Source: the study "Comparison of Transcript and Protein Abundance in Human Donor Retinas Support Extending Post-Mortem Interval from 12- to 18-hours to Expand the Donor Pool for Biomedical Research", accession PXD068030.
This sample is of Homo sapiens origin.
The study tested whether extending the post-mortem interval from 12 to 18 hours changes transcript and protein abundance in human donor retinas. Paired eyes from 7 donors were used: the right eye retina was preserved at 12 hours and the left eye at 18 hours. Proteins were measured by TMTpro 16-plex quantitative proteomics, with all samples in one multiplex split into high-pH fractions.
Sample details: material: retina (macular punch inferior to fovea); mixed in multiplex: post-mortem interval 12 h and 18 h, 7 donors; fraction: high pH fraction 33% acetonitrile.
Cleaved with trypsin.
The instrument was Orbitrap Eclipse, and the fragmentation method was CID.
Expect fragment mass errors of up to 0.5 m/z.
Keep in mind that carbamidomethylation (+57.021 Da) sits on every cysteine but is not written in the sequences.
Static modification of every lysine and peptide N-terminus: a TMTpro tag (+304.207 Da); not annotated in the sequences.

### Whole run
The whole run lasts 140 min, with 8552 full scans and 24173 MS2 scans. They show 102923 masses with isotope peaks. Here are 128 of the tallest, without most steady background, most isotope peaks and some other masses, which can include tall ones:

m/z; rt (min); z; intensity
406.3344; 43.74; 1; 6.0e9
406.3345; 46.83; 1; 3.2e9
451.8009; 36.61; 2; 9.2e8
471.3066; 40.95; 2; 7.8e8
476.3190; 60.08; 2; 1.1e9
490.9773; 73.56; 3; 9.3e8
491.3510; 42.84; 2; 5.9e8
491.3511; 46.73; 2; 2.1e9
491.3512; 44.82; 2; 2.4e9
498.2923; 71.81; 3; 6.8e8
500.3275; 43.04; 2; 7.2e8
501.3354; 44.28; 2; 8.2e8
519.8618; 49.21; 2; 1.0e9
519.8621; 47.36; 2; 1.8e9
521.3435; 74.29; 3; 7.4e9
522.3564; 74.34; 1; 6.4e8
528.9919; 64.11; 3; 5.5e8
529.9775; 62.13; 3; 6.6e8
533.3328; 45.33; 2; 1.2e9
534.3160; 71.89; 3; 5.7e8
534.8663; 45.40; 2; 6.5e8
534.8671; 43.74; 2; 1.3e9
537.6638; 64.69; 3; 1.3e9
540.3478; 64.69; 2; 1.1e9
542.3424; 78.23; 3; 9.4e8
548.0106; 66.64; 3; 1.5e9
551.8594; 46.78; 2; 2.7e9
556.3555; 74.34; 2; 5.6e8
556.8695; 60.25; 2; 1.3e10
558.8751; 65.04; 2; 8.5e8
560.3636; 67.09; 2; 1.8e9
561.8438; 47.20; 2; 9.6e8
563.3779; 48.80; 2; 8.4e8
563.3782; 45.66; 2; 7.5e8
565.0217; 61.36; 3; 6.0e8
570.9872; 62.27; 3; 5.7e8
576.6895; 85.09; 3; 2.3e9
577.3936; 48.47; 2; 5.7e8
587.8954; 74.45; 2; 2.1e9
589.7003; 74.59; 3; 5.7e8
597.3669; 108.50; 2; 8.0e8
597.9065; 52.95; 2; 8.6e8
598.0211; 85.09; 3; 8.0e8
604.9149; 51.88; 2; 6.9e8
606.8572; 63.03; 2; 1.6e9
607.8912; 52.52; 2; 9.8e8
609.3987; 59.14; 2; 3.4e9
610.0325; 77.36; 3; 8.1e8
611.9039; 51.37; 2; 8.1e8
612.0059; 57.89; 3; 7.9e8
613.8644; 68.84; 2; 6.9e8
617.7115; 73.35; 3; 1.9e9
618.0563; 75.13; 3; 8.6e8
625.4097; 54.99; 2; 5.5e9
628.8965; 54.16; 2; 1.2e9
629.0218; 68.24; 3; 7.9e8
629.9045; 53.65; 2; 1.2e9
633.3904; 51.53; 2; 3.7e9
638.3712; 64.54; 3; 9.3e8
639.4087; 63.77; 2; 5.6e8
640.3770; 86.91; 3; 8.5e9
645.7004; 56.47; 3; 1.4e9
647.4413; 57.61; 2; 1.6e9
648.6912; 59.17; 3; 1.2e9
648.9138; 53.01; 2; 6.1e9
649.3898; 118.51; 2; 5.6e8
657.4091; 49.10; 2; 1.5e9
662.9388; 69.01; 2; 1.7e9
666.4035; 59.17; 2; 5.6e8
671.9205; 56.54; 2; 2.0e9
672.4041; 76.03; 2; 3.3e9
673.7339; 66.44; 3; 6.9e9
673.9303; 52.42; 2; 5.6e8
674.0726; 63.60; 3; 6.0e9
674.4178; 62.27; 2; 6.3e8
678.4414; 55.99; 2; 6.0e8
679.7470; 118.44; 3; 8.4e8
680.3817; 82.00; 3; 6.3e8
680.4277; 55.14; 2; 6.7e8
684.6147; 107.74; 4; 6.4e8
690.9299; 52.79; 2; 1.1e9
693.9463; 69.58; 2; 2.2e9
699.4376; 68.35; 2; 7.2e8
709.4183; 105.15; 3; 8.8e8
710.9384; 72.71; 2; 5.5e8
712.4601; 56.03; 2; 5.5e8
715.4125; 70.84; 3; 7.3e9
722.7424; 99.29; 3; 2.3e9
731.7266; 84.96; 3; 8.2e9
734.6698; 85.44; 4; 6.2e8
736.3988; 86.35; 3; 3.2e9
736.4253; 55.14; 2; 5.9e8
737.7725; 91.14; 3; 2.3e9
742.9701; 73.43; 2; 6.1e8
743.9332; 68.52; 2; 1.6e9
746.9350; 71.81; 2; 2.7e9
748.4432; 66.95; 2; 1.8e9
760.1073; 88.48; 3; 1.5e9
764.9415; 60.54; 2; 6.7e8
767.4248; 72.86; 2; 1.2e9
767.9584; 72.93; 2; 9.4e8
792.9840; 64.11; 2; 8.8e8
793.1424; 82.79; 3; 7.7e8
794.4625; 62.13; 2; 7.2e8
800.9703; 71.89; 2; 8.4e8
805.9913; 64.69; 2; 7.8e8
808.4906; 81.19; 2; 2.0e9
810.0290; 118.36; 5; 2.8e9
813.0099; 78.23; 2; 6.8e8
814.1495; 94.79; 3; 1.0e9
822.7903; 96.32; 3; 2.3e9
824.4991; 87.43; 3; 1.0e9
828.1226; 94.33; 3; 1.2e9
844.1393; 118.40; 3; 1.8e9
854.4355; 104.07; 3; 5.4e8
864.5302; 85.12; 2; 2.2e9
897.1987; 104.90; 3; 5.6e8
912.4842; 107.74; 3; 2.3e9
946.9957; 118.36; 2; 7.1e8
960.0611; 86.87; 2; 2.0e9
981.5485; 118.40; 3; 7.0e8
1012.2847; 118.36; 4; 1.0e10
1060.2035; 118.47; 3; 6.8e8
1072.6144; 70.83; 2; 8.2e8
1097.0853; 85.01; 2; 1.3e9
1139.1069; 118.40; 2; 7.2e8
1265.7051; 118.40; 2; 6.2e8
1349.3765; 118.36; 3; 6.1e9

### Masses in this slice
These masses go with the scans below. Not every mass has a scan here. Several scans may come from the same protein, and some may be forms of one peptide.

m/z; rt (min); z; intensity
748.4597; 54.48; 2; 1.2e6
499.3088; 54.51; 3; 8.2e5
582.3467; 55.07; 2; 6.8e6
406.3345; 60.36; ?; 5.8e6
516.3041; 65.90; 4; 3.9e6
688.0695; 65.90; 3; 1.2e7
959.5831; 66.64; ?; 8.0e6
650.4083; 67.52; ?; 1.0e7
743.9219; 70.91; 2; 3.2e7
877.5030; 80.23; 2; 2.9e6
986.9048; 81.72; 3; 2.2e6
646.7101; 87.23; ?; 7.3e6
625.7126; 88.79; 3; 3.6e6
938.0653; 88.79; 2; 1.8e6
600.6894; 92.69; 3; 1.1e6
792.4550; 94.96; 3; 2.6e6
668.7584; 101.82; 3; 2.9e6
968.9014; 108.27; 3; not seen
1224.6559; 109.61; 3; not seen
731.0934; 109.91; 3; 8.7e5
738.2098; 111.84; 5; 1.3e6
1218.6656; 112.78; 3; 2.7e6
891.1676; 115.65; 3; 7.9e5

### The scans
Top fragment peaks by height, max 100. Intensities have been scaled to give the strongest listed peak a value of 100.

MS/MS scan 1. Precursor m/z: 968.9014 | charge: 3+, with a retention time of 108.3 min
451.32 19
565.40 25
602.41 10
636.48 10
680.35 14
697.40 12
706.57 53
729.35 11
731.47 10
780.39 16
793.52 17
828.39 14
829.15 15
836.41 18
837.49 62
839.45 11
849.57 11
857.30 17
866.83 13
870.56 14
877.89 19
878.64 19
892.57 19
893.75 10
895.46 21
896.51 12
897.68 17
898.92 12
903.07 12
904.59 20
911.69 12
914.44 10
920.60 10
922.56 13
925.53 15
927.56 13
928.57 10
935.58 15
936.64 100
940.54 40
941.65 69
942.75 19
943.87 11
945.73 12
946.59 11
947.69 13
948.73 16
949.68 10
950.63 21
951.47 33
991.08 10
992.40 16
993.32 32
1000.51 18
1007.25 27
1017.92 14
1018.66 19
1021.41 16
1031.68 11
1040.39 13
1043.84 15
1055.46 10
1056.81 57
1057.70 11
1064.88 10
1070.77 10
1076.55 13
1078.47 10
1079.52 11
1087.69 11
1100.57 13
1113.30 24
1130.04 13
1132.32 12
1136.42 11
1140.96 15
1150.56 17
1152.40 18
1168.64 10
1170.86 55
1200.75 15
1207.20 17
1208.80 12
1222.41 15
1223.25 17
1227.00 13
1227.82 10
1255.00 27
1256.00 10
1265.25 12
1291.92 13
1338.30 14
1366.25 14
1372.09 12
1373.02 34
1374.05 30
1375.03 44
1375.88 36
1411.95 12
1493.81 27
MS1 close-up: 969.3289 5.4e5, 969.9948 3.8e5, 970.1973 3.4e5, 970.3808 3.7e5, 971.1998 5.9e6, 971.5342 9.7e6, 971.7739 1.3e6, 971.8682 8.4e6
Candidates, best first:
- ALIEFTKPFVEEVIDNK | confident, 99%
From: Glomulin (GLMN, Q92990)
Fragment assignments: 451.32: y1+, 565.40: y2+, 602.41: b3+, 680.35: y3+, 706.57: b7++, 731.47: b4+, 793.52: y4+, 892.57: y5+, 893.75: y5+ isotope, 1007.25: b12++, 1056.81: b13++, 1087.69: y13++, 1113.30: b14++, 1150.56: y7+, 1152.40: y14++, 1170.86: b15++, 1208.80: y15++, 1265.25: y16++, 1411.95: b7+, 1493.81: y10+

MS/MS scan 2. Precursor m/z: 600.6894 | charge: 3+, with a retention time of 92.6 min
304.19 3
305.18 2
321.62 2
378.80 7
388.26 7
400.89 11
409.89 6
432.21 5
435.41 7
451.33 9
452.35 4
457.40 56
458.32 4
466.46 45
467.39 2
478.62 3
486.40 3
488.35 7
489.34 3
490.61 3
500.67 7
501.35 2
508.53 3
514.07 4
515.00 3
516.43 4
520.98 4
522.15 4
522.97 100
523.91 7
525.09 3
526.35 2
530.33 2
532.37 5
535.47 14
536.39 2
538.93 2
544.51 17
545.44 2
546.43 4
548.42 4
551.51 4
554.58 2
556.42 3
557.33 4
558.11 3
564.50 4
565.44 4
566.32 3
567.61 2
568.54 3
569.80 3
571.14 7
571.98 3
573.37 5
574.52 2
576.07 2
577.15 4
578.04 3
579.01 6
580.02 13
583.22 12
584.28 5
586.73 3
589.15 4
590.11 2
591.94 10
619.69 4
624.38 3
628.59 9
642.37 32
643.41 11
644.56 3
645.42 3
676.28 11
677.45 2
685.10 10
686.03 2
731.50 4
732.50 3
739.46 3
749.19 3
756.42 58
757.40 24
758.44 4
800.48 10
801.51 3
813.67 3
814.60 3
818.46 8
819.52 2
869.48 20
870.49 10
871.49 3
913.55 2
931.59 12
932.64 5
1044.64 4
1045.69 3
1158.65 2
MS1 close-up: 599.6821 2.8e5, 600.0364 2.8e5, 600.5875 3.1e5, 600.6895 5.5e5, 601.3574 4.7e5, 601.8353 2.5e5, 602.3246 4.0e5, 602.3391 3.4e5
Candidates, best first:
- ALLESLINPLQER | confident, 99%
From: Protein MTSS 2 (MTSS2, Q765P7)
Fragment assignments: 304.19: y2+, 432.21: y3+, 457.40: b6-H2O++, 466.46: b6++, 522.97: b7++, 535.47: y9++, 580.02: b8++, 624.38: y5-H2O+, 628.59: b9++, 642.37: y5+, 643.41: y5+ isotope, 685.10: b10++, 731.50: b4+, 756.42: y6+, 757.40: y6+ isotope, 800.48: b5-H2O+, 801.51: b5-H2O+ isotope, 818.46: b5+, 819.52: b5+ isotope, 869.48: y7+, 870.49: y7+ isotope, 931.59: b6+, 932.64: b6+ isotope, 1044.64: b7+, 1045.69: b7+ isotope, 1158.65: b8+

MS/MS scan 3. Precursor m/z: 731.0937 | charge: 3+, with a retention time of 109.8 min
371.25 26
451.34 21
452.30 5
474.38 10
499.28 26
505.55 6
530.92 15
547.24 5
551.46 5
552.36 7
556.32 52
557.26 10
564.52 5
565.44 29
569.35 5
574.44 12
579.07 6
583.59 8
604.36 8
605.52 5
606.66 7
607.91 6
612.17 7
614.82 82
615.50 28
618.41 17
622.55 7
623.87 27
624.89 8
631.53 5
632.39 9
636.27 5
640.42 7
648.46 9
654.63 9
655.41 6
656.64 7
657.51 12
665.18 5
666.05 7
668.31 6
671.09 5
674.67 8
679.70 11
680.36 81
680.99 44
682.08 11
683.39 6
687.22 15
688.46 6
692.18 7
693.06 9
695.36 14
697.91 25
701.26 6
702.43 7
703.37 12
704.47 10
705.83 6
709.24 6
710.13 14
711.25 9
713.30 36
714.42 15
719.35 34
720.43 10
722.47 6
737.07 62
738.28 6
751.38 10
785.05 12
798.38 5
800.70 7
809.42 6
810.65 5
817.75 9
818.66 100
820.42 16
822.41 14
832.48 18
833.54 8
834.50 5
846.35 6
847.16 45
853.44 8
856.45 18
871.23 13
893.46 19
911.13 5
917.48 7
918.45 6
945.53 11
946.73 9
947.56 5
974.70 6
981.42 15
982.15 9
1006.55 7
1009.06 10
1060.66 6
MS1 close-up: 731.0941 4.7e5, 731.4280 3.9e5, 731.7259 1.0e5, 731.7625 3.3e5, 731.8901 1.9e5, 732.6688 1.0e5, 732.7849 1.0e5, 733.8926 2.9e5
Candidates, best first:
- TEGELLLSVLLYGQPVR | confident, 99%
From: Tripartite motif-containing protein 3 (TRIM3, O75382)
Fragment assignments: 371.25: y3+, 499.28: y4+, 556.32: y5+, 557.26: y5+ isotope, 565.44: b8-H2O++, 574.44: b8++, 614.82: b9-H2O++, 623.87: b9++, 679.70: y12++, 680.36: b10++, 703.37: b4-H2O+, 719.35: y6+, 720.43: y6+ isotope, 737.07: b11++, 818.66: b12++, 832.48: y7+, 833.54: y7+ isotope, 847.16: b13++, 893.46: y16++, 945.53: y8+, 1009.06: b16++, 1060.66: b7+

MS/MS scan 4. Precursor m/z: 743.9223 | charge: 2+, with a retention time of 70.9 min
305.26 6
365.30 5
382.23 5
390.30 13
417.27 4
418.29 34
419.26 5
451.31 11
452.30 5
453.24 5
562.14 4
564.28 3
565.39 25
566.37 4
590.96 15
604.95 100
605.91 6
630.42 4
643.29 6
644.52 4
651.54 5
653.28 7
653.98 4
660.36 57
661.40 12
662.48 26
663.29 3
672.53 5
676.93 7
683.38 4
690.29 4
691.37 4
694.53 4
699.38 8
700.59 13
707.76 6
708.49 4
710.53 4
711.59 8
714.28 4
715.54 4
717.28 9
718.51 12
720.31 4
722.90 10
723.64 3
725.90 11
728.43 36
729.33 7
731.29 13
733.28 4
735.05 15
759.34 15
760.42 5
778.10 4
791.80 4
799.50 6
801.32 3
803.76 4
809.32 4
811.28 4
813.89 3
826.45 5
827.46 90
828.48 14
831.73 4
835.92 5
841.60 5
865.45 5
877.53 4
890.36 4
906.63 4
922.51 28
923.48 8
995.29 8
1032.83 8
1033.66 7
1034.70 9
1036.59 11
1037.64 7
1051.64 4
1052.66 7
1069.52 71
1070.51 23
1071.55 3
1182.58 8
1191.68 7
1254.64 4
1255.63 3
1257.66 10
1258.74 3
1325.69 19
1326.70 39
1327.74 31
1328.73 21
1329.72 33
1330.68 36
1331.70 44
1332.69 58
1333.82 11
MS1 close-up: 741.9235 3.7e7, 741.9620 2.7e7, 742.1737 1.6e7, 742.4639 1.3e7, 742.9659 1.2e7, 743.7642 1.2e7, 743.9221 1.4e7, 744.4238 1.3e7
Candidates, best first:
- LFYVPQRPY | confident, 99%
From: ATP-binding cassette sub-family D member 3 (ABCD3, P28288)
Fragment assignments: 390.30: a1+, 417.27: y3-H2O+, 418.29: b1+, 419.26: b1+ isotope, 565.39: b2+, 566.37: b2+ isotope, 604.95: b7++, 643.29: y5-NH3+, 660.36: y5+, 661.40: y5+ isotope, 728.43: b3+, 729.33: b3+ isotope, 735.05: precursor-H2O++, 759.34: y6+, 760.42: y6+ isotope, 799.50: a4+, 827.46: b4+, 828.48: b4+ isotope, 906.63: b5-H2O+, 922.51: y7+, 923.48: y7+ isotope, 1052.66: b6+, 1069.52: y8+, 1070.51: y8+ isotope, 1191.68: b7-NH3+

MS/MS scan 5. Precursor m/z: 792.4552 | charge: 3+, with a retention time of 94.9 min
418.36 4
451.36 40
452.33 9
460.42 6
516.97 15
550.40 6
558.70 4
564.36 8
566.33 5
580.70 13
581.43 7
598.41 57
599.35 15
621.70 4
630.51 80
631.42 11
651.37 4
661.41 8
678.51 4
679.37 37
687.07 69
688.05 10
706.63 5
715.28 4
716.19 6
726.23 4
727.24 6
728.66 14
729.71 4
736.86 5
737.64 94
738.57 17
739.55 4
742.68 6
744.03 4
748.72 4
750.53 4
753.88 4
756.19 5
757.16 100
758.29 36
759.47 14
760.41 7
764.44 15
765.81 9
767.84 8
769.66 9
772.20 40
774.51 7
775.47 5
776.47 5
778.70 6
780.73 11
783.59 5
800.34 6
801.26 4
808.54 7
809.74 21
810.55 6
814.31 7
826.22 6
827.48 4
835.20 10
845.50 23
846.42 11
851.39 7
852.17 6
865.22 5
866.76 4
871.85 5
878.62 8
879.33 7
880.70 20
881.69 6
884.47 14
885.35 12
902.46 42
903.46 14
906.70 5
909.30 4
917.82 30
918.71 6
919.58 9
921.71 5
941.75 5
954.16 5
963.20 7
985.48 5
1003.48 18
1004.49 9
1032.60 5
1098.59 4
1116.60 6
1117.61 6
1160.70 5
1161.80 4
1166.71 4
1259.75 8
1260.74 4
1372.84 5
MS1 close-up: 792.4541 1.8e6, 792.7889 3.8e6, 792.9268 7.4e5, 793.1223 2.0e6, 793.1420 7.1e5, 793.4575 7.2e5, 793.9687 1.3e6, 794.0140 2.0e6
Candidates, best first:
- VLSSVELQVLTGSCFK | confident, 99%
From: Active breakpoint cluster region-related protein (ABR, Q12979)
Fragment assignments: 451.36: y1+, 452.33: y1+ isotope, 516.97: b7++, 580.70: b8++, 598.41: y2+, 599.35: y2+ isotope, 630.51: b9++, 687.07: b10++, 728.66: b11-H2O++ or y10++, 737.64: b11++, 757.16: b12-H2O++, 765.81: b12++, 809.74: b13++, 827.48: y4-H2O+, 845.50: y4+, 846.42: y4+ isotope, 880.70: b14-H2O++, 884.47: y5-H2O+, 902.46: y5+, 903.46: y5+ isotope, 919.58: b6+, 985.48: y6-H2O+, 1003.48: y6+, 1004.49: y6+ isotope, 1032.60: b7+, 1098.59: y7-H2O+, 1116.60: y7+, 1160.70: b8+, 1161.80: b8+ isotope, 1259.75: b9+, 1260.74: b9+ isotope, 1372.84: b10+

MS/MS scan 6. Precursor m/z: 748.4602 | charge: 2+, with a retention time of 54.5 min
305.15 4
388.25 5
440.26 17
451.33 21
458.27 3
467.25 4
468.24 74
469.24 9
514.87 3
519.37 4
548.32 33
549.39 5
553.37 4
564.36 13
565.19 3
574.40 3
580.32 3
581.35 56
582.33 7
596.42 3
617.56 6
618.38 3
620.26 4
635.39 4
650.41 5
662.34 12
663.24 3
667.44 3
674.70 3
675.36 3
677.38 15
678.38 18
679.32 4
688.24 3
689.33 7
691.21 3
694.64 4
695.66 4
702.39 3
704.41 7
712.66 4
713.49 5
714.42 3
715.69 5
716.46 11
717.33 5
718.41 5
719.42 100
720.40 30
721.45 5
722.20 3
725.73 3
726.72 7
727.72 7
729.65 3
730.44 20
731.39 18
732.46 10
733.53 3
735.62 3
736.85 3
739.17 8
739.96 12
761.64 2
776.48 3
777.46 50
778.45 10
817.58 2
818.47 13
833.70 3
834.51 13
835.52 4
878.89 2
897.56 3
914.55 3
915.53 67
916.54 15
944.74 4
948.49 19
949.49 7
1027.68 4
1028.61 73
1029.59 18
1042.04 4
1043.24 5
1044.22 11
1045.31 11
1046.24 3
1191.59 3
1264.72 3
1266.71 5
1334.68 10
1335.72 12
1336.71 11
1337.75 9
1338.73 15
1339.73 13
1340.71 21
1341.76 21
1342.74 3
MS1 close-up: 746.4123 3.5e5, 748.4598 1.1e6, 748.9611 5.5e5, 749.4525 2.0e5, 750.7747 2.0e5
Candidates, best first:
- YLPGVNPK | fairly confident, 95%
From: Serine/threonine-protein kinase MAK (MAK, P20794)
Fragment assignments: 440.26: a1+, 451.33: y1+, 458.27: y6++, 468.24: b1+, 469.24: b1+ isotope, 548.32: y2+, 549.39: y2+ isotope, 553.37: a2+, 581.35: b2+, 582.33: b2+ isotope, 650.41: a3+, 662.34: y3+, 663.24: y3+ isotope, 678.38: b3+, 679.32: b3+ isotope, 818.47: y5+, 834.51: b5+, 835.52: b5+ isotope, 897.56: y6-H2O+, 915.53: y6+, 916.54: y6+ isotope, 948.49: b6+, 949.49: b6+ isotope, 1028.61: y7+, 1029.59: y7+ isotope

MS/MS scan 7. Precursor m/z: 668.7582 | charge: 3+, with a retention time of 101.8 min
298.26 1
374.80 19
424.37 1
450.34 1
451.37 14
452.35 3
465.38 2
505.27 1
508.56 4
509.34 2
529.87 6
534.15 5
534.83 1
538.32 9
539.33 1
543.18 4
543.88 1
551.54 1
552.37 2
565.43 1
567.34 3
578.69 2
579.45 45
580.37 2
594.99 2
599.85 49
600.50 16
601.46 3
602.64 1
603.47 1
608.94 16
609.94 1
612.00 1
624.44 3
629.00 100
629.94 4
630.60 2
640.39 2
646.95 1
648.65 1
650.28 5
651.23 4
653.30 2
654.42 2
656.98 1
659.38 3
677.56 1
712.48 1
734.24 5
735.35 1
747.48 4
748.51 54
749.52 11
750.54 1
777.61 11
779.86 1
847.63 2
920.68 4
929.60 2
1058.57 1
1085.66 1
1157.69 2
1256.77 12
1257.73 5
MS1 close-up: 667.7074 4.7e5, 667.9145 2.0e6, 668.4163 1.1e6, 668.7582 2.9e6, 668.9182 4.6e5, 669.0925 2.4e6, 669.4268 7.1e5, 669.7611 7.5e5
Candidates, best first:
- LGLDILEVVPISK | confident, 99%
From: Probable ATP-dependent RNA helicase DHX40 (DHX40, Q8IX18)
Fragment assignments: 374.80: y4++, 451.37: y1+, 452.35: y1+ isotope, 538.32: y2+, 539.33: y2+ isotope, 579.45: b8++, 629.00: b9++, 734.24: b11++, 748.51: y4+, 749.52: y4+ isotope, 777.61: b12++, 847.63: y5+, 1157.69: b8+, 1256.77: b9+, 1257.73: b9+ isotope

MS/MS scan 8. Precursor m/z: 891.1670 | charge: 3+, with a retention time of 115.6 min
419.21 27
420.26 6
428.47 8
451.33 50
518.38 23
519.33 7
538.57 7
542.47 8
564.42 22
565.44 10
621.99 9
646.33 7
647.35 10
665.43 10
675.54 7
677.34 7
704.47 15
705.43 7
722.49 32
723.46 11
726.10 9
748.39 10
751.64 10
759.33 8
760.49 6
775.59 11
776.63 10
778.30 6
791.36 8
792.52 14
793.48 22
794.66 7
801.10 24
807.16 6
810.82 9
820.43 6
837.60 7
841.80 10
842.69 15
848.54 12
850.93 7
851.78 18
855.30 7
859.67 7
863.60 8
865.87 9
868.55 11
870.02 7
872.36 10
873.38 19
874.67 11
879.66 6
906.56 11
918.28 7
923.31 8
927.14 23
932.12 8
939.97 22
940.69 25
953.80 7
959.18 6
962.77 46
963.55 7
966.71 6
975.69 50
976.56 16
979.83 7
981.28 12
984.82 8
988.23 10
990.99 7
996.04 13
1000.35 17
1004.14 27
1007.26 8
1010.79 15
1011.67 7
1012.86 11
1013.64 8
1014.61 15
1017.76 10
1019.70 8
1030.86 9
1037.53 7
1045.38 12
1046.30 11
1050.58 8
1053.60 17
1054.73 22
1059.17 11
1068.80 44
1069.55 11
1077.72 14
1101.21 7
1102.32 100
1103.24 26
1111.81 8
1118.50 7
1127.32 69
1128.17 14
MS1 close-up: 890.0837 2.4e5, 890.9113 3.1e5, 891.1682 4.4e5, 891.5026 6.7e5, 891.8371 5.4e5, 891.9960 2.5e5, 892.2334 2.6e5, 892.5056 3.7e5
Candidates, best first:
- DILLM(ox)LSDMDINAIAGTLK | leaning, 70%
- DILLMLSDM(ox)DINAIAGTLK | doubtful, 30%
From: Active breakpoint cluster region-related protein (ABR, Q12979)
Fragment assignments, taking the likeliest candidate: 451.33: y1+, 564.42: y2+, 565.44: y2+ isotope, 646.33: b3+, 665.43: y3+, 704.47: y4-H2O+, 722.49: y4+, 723.46: y4+ isotope, 726.10: y11++, 793.48: y5+, 794.66: y5+ isotope, 906.56: y6+ or b5+, 939.97: b14++, 975.69: b15++, 1004.14: b16++, 1019.70: b6+, 1054.73: b17++, 1102.32: b18-H2O++

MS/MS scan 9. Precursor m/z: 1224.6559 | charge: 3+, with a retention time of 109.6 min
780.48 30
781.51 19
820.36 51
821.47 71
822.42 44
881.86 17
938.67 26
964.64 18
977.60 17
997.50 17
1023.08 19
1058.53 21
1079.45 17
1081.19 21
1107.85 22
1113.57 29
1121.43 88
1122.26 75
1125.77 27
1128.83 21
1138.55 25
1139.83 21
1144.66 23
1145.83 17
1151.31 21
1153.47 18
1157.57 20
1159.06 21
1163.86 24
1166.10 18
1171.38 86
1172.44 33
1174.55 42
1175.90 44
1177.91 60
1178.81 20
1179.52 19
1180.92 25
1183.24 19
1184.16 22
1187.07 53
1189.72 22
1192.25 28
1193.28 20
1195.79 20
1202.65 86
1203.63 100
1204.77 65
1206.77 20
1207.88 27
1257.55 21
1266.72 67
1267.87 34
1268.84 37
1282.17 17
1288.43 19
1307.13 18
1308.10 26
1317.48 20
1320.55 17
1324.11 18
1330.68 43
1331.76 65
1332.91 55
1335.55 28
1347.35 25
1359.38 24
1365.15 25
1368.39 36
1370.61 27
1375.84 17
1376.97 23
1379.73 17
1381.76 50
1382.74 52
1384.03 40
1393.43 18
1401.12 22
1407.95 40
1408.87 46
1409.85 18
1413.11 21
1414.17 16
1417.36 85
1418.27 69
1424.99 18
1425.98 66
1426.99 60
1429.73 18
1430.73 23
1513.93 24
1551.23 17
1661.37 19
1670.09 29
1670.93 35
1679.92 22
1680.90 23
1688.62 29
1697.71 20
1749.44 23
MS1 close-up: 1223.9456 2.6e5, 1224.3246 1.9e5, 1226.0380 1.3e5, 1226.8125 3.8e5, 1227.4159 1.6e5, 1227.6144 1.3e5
Candidates, best first:
- M(ox)LSQPYLLDPSITLGQYVQPQGVSVVDFVR selected as M+2 | fairly confident, 85%
From: Elongation factor Ts, mitochondrial (TSFM, P43897)
Fragment assignments: 780.48: b4+, 781.51: b4+ isotope, 821.47: y7+, 822.42: y7+ isotope, 977.60: y9+, 1121.43: b17++, 1202.65: y11+, 1266.72: b8+, 1267.87: b8+ isotope, 1330.68: y12+, 1347.35: b21++, 1375.84: b22++, 1381.76: b9+, 1382.74: b9+ isotope, 1429.73: y13+

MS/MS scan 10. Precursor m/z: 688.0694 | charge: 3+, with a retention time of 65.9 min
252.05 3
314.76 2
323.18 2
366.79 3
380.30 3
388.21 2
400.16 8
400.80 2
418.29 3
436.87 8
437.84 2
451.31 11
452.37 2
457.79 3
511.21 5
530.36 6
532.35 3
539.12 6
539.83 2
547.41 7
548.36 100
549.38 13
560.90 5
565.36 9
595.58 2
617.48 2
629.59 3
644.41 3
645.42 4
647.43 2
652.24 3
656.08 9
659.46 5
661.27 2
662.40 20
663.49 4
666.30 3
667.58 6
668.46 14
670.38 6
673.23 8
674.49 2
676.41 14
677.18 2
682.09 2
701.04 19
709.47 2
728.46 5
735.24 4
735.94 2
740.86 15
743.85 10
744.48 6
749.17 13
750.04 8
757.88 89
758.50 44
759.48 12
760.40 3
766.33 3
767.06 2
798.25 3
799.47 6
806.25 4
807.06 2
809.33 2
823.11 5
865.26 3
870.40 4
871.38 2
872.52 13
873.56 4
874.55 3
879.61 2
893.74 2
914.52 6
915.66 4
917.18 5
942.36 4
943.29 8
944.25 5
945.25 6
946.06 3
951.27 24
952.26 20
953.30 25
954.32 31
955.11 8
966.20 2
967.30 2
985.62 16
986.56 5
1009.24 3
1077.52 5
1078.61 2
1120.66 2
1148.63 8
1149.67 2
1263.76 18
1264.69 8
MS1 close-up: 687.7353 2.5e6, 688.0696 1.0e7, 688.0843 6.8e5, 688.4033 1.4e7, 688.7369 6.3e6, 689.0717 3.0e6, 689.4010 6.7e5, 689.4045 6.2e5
Candidates, best first:
- INLNLIYDHNPK | confident, 99%
From: Elongator complex protein 1 (ELP1, O95163)
Fragment assignments: 418.29: b1+, 451.31: y1+, 452.37: y1+ isotope, 532.35: b2+, 548.36: y2+, 549.38: y2+ isotope, 644.41: y3-H2O+, 662.40: y3+, 663.49: y3+ isotope, 701.04: b9++, 709.47: y9++, 749.17: b10-H2O++, 757.88: b10++, 799.47: y4+, 823.11: y11++, 872.52: b5+, 873.56: b5+ isotope, 914.52: y5+, 915.66: y5+ isotope, 985.62: b6+, 986.56: b6+ isotope, 1077.52: y6+, 1078.61: y6+ isotope, 1148.63: b7+, 1149.67: b7+ isotope, 1263.76: b8+, 1264.69: b8+ isotope

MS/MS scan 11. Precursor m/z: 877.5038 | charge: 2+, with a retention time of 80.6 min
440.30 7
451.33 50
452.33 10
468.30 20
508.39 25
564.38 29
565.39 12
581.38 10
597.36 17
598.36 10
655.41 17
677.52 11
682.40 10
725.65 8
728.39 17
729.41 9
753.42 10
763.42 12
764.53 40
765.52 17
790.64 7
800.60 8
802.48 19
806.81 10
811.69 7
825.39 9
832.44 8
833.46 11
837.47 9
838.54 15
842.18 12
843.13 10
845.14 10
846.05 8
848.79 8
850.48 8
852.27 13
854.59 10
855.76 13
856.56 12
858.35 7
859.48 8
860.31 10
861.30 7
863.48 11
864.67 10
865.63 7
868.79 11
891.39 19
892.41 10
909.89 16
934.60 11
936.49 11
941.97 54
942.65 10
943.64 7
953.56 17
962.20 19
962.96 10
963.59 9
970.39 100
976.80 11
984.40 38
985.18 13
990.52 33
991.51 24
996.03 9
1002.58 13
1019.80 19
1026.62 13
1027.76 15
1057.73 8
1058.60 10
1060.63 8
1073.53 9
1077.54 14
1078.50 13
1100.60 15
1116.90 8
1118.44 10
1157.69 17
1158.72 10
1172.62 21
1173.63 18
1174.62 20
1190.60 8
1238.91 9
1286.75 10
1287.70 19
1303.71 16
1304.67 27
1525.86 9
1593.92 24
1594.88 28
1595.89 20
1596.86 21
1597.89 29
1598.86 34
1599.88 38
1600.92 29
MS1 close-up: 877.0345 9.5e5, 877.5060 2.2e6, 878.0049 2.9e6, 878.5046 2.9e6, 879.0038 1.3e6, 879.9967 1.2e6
Candidates, best first:
- YEMYVSILK | confident, 99%
From: PH and SEC7 domain-containing protein 3 (PSD3, Q9NYI0)
Fragment assignments: 440.30: a1+, 451.33: y1+, 452.33: y1+ isotope, 468.30: b1+, 564.38: y2+, 565.39: y2+ isotope, 597.36: b2+, 677.52: y3+, 728.39: b3+, 729.41: b3+ isotope, 764.53: y4+, 765.52: y4+ isotope, 863.48: y5+ or a4+, 868.79: precursor-H2O++, 891.39: b4+, 892.41: b4+ isotope, 990.52: b5+, 991.51: b5+ isotope, 1026.62: y6+, 1077.54: b6+, 1157.69: y7+, 1158.72: y7+ isotope, 1172.62: b7-H2O+, 1173.63: b7-H2O+ isotope, 1190.60: b7+, 1286.75: y8+, 1303.71: b8+

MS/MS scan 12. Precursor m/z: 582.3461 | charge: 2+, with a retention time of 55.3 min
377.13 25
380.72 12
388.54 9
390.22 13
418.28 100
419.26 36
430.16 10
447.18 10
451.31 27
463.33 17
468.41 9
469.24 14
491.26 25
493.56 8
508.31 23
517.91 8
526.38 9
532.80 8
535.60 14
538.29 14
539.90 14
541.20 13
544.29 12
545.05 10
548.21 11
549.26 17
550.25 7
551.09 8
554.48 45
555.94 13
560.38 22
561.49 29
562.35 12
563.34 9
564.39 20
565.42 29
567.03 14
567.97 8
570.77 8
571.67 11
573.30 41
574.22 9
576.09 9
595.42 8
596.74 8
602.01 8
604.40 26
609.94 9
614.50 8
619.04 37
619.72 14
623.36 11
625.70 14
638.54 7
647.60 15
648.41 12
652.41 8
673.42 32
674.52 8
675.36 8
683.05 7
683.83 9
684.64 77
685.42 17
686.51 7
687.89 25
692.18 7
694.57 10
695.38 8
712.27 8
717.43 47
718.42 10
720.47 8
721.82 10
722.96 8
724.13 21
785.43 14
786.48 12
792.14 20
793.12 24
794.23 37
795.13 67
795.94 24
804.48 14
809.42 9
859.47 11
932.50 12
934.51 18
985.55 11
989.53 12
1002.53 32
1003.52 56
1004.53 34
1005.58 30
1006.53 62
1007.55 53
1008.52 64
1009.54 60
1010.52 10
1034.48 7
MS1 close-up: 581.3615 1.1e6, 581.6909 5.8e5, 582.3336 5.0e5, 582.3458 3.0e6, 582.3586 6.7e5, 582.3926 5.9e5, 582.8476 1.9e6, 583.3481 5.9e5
Candidates, best first:
- WLISQGR | fairly confident, 90%
From: Organic cation/carnitine transporter 2 (SLC22A5, O76082)
Fragment assignments: 447.18: y4+, 463.33: a1+, 491.26: b1+, 560.38: y5+, 573.30: precursor-H2O++, 604.40: b2+, 673.42: y6+, 674.52: y6+ isotope, 717.43: b3+, 718.42: b3+ isotope, 804.48: b4+, 932.50: b5+, 989.53: b6+

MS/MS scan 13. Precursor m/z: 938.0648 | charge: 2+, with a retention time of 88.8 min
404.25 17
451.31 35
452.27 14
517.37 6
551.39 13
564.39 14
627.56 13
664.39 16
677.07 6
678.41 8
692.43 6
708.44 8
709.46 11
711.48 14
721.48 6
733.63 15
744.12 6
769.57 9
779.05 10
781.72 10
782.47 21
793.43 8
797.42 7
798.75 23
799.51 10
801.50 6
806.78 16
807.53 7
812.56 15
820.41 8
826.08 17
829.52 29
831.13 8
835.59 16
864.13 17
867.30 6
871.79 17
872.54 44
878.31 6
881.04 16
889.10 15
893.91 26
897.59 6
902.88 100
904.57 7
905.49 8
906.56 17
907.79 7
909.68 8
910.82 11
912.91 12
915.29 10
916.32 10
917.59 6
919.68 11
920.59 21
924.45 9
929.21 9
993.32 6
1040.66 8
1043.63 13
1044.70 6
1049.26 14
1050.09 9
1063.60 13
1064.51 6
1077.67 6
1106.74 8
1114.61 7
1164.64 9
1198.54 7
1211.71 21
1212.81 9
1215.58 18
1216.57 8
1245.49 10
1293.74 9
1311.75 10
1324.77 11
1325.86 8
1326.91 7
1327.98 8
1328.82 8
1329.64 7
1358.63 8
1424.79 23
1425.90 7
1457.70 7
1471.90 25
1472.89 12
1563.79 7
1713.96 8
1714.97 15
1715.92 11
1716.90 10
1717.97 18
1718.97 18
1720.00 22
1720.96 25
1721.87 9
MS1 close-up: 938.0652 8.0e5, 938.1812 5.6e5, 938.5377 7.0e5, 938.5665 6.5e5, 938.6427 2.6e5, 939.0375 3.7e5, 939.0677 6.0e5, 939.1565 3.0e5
Candidates, best first:
- VFLGNVETFIK | confident, 99%
From: Elongator complex protein 1 (ELP1, O95163)
Fragment assignments: 404.25: b1+, 451.31: y1+, 452.27: y1+ isotope, 551.39: b2+, 564.39: y2+, 664.39: b3+, 711.48: y3+, 721.48: b4+, 807.53: a5+, 812.56: y4+, 835.59: b5+, 906.56: a6+, 917.59: b6-NH3+, 929.21: precursor-H2O++, 1040.66: y6+, 1063.60: b7+, 1064.51: b7+ isotope, 1164.64: b8+, 1211.71: y8+, 1212.81: y8+ isotope, 1293.74: b9-H2O+, 1311.75: b9+, 1324.77: y9+, 1325.86: y9+ isotope, 1424.79: b10+, 1425.90: b10+ isotope, 1471.90: y10+, 1472.89: y10+ isotope

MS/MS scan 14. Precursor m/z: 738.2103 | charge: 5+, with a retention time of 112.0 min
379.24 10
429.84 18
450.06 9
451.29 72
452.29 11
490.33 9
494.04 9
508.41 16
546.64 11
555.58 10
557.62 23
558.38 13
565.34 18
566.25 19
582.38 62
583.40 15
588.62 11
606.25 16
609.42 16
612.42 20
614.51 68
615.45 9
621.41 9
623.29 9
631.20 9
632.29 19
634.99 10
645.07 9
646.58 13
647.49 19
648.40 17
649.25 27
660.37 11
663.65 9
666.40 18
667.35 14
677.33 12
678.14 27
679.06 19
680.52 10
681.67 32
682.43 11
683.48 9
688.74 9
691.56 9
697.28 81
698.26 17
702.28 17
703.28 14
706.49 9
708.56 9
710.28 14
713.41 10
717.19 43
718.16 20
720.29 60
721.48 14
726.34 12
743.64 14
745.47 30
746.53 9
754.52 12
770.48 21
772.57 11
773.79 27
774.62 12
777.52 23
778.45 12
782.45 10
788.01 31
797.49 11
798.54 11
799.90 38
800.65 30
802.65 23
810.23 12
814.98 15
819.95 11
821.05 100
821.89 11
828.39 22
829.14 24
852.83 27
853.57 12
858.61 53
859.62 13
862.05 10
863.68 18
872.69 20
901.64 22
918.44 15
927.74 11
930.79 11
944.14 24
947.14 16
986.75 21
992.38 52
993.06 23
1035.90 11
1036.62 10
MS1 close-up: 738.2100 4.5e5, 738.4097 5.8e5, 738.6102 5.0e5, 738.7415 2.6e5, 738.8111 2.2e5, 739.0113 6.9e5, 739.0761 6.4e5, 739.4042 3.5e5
Candidates, best first:
- IDVLLQQIEELGSEGKVEEAQGMMK | confident, 99%
From: Luc7-like protein 3 (LUC7L3, O95232)
Fragment assignments: 451.29: y1+, 452.29: y1+ isotope, 582.38: y2+, 583.40: y2+ isotope, 632.29: b3+, 697.28: y14+++, 713.41: y3+, 745.47: b4+, 746.53: b4+ isotope, 770.48: y4+, 821.05: y17+++, 858.61: b5+, 859.62: b5+ isotope, 986.75: b6+

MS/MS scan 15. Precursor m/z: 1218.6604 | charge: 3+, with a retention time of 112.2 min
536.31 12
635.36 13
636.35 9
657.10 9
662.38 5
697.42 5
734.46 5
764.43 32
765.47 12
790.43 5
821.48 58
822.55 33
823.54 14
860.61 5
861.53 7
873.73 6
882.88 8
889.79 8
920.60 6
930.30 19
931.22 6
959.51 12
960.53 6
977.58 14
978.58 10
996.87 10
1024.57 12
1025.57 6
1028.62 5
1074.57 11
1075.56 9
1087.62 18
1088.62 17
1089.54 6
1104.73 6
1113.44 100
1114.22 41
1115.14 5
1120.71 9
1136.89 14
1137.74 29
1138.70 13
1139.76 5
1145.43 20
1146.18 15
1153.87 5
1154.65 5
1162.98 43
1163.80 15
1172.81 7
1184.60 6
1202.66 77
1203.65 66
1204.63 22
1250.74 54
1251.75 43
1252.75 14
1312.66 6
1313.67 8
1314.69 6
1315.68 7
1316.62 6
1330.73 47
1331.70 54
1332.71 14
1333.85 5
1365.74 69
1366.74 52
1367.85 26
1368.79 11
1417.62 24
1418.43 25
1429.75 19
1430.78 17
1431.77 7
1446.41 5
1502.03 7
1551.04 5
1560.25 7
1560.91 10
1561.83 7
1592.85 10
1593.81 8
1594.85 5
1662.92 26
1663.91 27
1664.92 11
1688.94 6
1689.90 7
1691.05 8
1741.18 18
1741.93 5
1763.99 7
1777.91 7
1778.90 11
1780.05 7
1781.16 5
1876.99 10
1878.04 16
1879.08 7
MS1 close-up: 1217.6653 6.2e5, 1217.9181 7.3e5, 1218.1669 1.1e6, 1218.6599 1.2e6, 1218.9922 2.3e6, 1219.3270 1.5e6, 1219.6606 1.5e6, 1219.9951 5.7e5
Candidates, best first:
- MLSQPYLLDPSITLGQYVQPQGVSVVDFVR | confident, 99%
From: Elongation factor Ts, mitochondrial (TSFM, P43897)
Fragment assignments: 536.31: y4+, 635.36: y5+, 734.46: y6+, 764.43: b4+, 765.47: b4+ isotope, 821.48: y7+, 822.55: y7+ isotope, 861.53: b5+, 920.60: y8+, 959.51: y9-H2O+, 977.58: y9+, 978.58: y9+ isotope, 996.87: y18++, 1024.57: b6+, 1025.57: b6+ isotope, 1087.62: y10-H2O+ or y20-H2O++, 1113.44: b17++, 1120.71: b7-NH3+, 1137.74: b7+, 1138.70: b7+ isotope, 1145.43: y21++, 1162.98: b18++, 1184.60: y11-H2O+, 1202.66: y11+, 1203.65: y11+ isotope, 1250.74: b8+, 1251.75: b8+ isotope, 1312.66: y12-H2O+, 1313.67: y12-NH3+, 1314.69: y12-NH3+ isotope, 1315.68: y24++, 1330.73: y12+, 1365.74: b9+, 1366.74: b9+ isotope, 1417.62: b23++, 1429.75: y13+, 1430.78: y13+ isotope, 1551.04: b26-H2O++, 1592.85: y14+, 1593.81: y14+ isotope, 1662.92: b12+, 1663.91: b12+ isotope, 1691.05: b28++, 1763.99: b13+, 1777.91: y16+, 1876.99: b14+

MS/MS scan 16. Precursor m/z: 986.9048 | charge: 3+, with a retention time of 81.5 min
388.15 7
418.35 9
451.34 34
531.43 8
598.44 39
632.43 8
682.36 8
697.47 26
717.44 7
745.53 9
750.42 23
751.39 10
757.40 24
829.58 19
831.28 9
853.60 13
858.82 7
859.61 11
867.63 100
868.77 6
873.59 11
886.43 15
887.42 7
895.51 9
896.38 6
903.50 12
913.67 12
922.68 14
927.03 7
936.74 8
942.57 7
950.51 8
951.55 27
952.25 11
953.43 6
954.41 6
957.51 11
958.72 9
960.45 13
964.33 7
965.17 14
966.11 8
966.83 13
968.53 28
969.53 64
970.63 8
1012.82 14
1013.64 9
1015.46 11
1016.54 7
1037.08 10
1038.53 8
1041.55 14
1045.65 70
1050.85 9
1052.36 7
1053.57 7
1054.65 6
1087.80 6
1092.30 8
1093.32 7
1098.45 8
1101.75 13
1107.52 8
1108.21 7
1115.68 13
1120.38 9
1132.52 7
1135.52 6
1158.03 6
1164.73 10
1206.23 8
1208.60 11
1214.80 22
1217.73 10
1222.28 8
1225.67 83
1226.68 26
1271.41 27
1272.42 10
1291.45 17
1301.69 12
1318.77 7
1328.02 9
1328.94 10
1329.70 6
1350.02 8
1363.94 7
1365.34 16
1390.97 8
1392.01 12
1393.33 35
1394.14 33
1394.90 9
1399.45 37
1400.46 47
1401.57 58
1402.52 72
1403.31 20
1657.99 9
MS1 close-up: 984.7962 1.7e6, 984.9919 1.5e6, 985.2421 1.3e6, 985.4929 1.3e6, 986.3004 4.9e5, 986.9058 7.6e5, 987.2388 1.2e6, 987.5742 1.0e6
Candidates, best first:
- LITINQQWKPIEELQNVQR | confident, 99%
From: Normal mucosa of esophagus-specific gene 1 protein (NMES1, Q9C002)
Fragment assignments: 418.35: b1+, 531.43: b2+, 632.43: b3+, 745.53: b4+, 757.40: y6+, 829.58: y11++, 859.61: b5+, 867.63: b9++, 886.43: y7+, 887.42: y7+ isotope, 913.67: y12-H2O++, 922.68: y12++, 969.53: b6-H2O+, 970.63: b6-H2O+ isotope, 1015.46: y8+, 1016.54: y8+ isotope, 1037.08: b12++, 1050.85: y14++, 1101.75: b13++, 1107.52: y15++, 1115.68: b7+, 1158.03: b14++, 1214.80: y17++, 1222.28: b15++, 1225.67: y10+, 1226.68: y10+ isotope, 1271.41: y18++, 1301.69: b8+, 1328.94: b17++, 1657.99: y11+

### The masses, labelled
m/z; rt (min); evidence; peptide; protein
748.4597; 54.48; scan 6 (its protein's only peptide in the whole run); YLPGVNPK; MAK (rests on one peptide)
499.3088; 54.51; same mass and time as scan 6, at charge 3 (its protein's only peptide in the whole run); YLPGVNPK; MAK (rests on one peptide)
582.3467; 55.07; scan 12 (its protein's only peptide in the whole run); WLISQGR; SLC22A5 (rests on one peptide)
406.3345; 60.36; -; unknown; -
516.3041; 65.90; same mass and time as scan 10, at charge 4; INLNLIYDHNPK; ELP1
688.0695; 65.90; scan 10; INLNLIYDHNPK; ELP1
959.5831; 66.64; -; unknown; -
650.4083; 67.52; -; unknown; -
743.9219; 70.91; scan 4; LFYVPQRPY; ABCD3
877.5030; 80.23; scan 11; YEMYVSILK; PSD3
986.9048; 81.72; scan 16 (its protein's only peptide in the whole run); LITINQQWKPIEELQNVQR; NMES1 (rests on one peptide)
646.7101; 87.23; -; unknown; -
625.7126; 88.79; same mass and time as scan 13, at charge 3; VFLGNVETFIK; ELP1
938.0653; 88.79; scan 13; VFLGNVETFIK; ELP1
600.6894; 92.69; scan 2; ALLESLINPLQER; MTSS2
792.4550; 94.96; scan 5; VLSSVELQVLTGSCFK; ABR
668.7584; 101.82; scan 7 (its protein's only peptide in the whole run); LGLDILEVVPISK; DHX40 (rests on one peptide)
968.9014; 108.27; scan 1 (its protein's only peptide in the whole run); ALIEFTKPFVEEVIDNK; GLMN (rests on one peptide)
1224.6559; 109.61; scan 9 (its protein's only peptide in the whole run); M(ox)LSQPYLLDPSITLGQYVQPQGVSVVDFVR selected as M+2; TSFM (rests on one peptide)
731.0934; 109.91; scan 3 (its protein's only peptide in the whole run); TEGELLLSVLLYGQPVR; TRIM3 (rests on one peptide)
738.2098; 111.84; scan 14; IDVLLQQIEELGSEGKVEEAQGMMK; LUC7L3
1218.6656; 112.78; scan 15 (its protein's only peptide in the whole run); MLSQPYLLDPSITLGQYVQPQGVSVVDFVR; TSFM (rests on one peptide)
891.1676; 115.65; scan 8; DILLM(ox)LSDMDINAIAGTLK (site uncertain); ABR

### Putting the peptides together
- Scans 5 and 8: 2 peptides of Active breakpoint cluster region-related protein (ABR, Q12979). These scans cover residues 466-481 and 704-722 of its 859 residues.
- Scans 10 and 13: 2 peptides of Elongator complex protein 1 (ELP1, O95163). These scans cover residues 750-772 of its 1332 residues.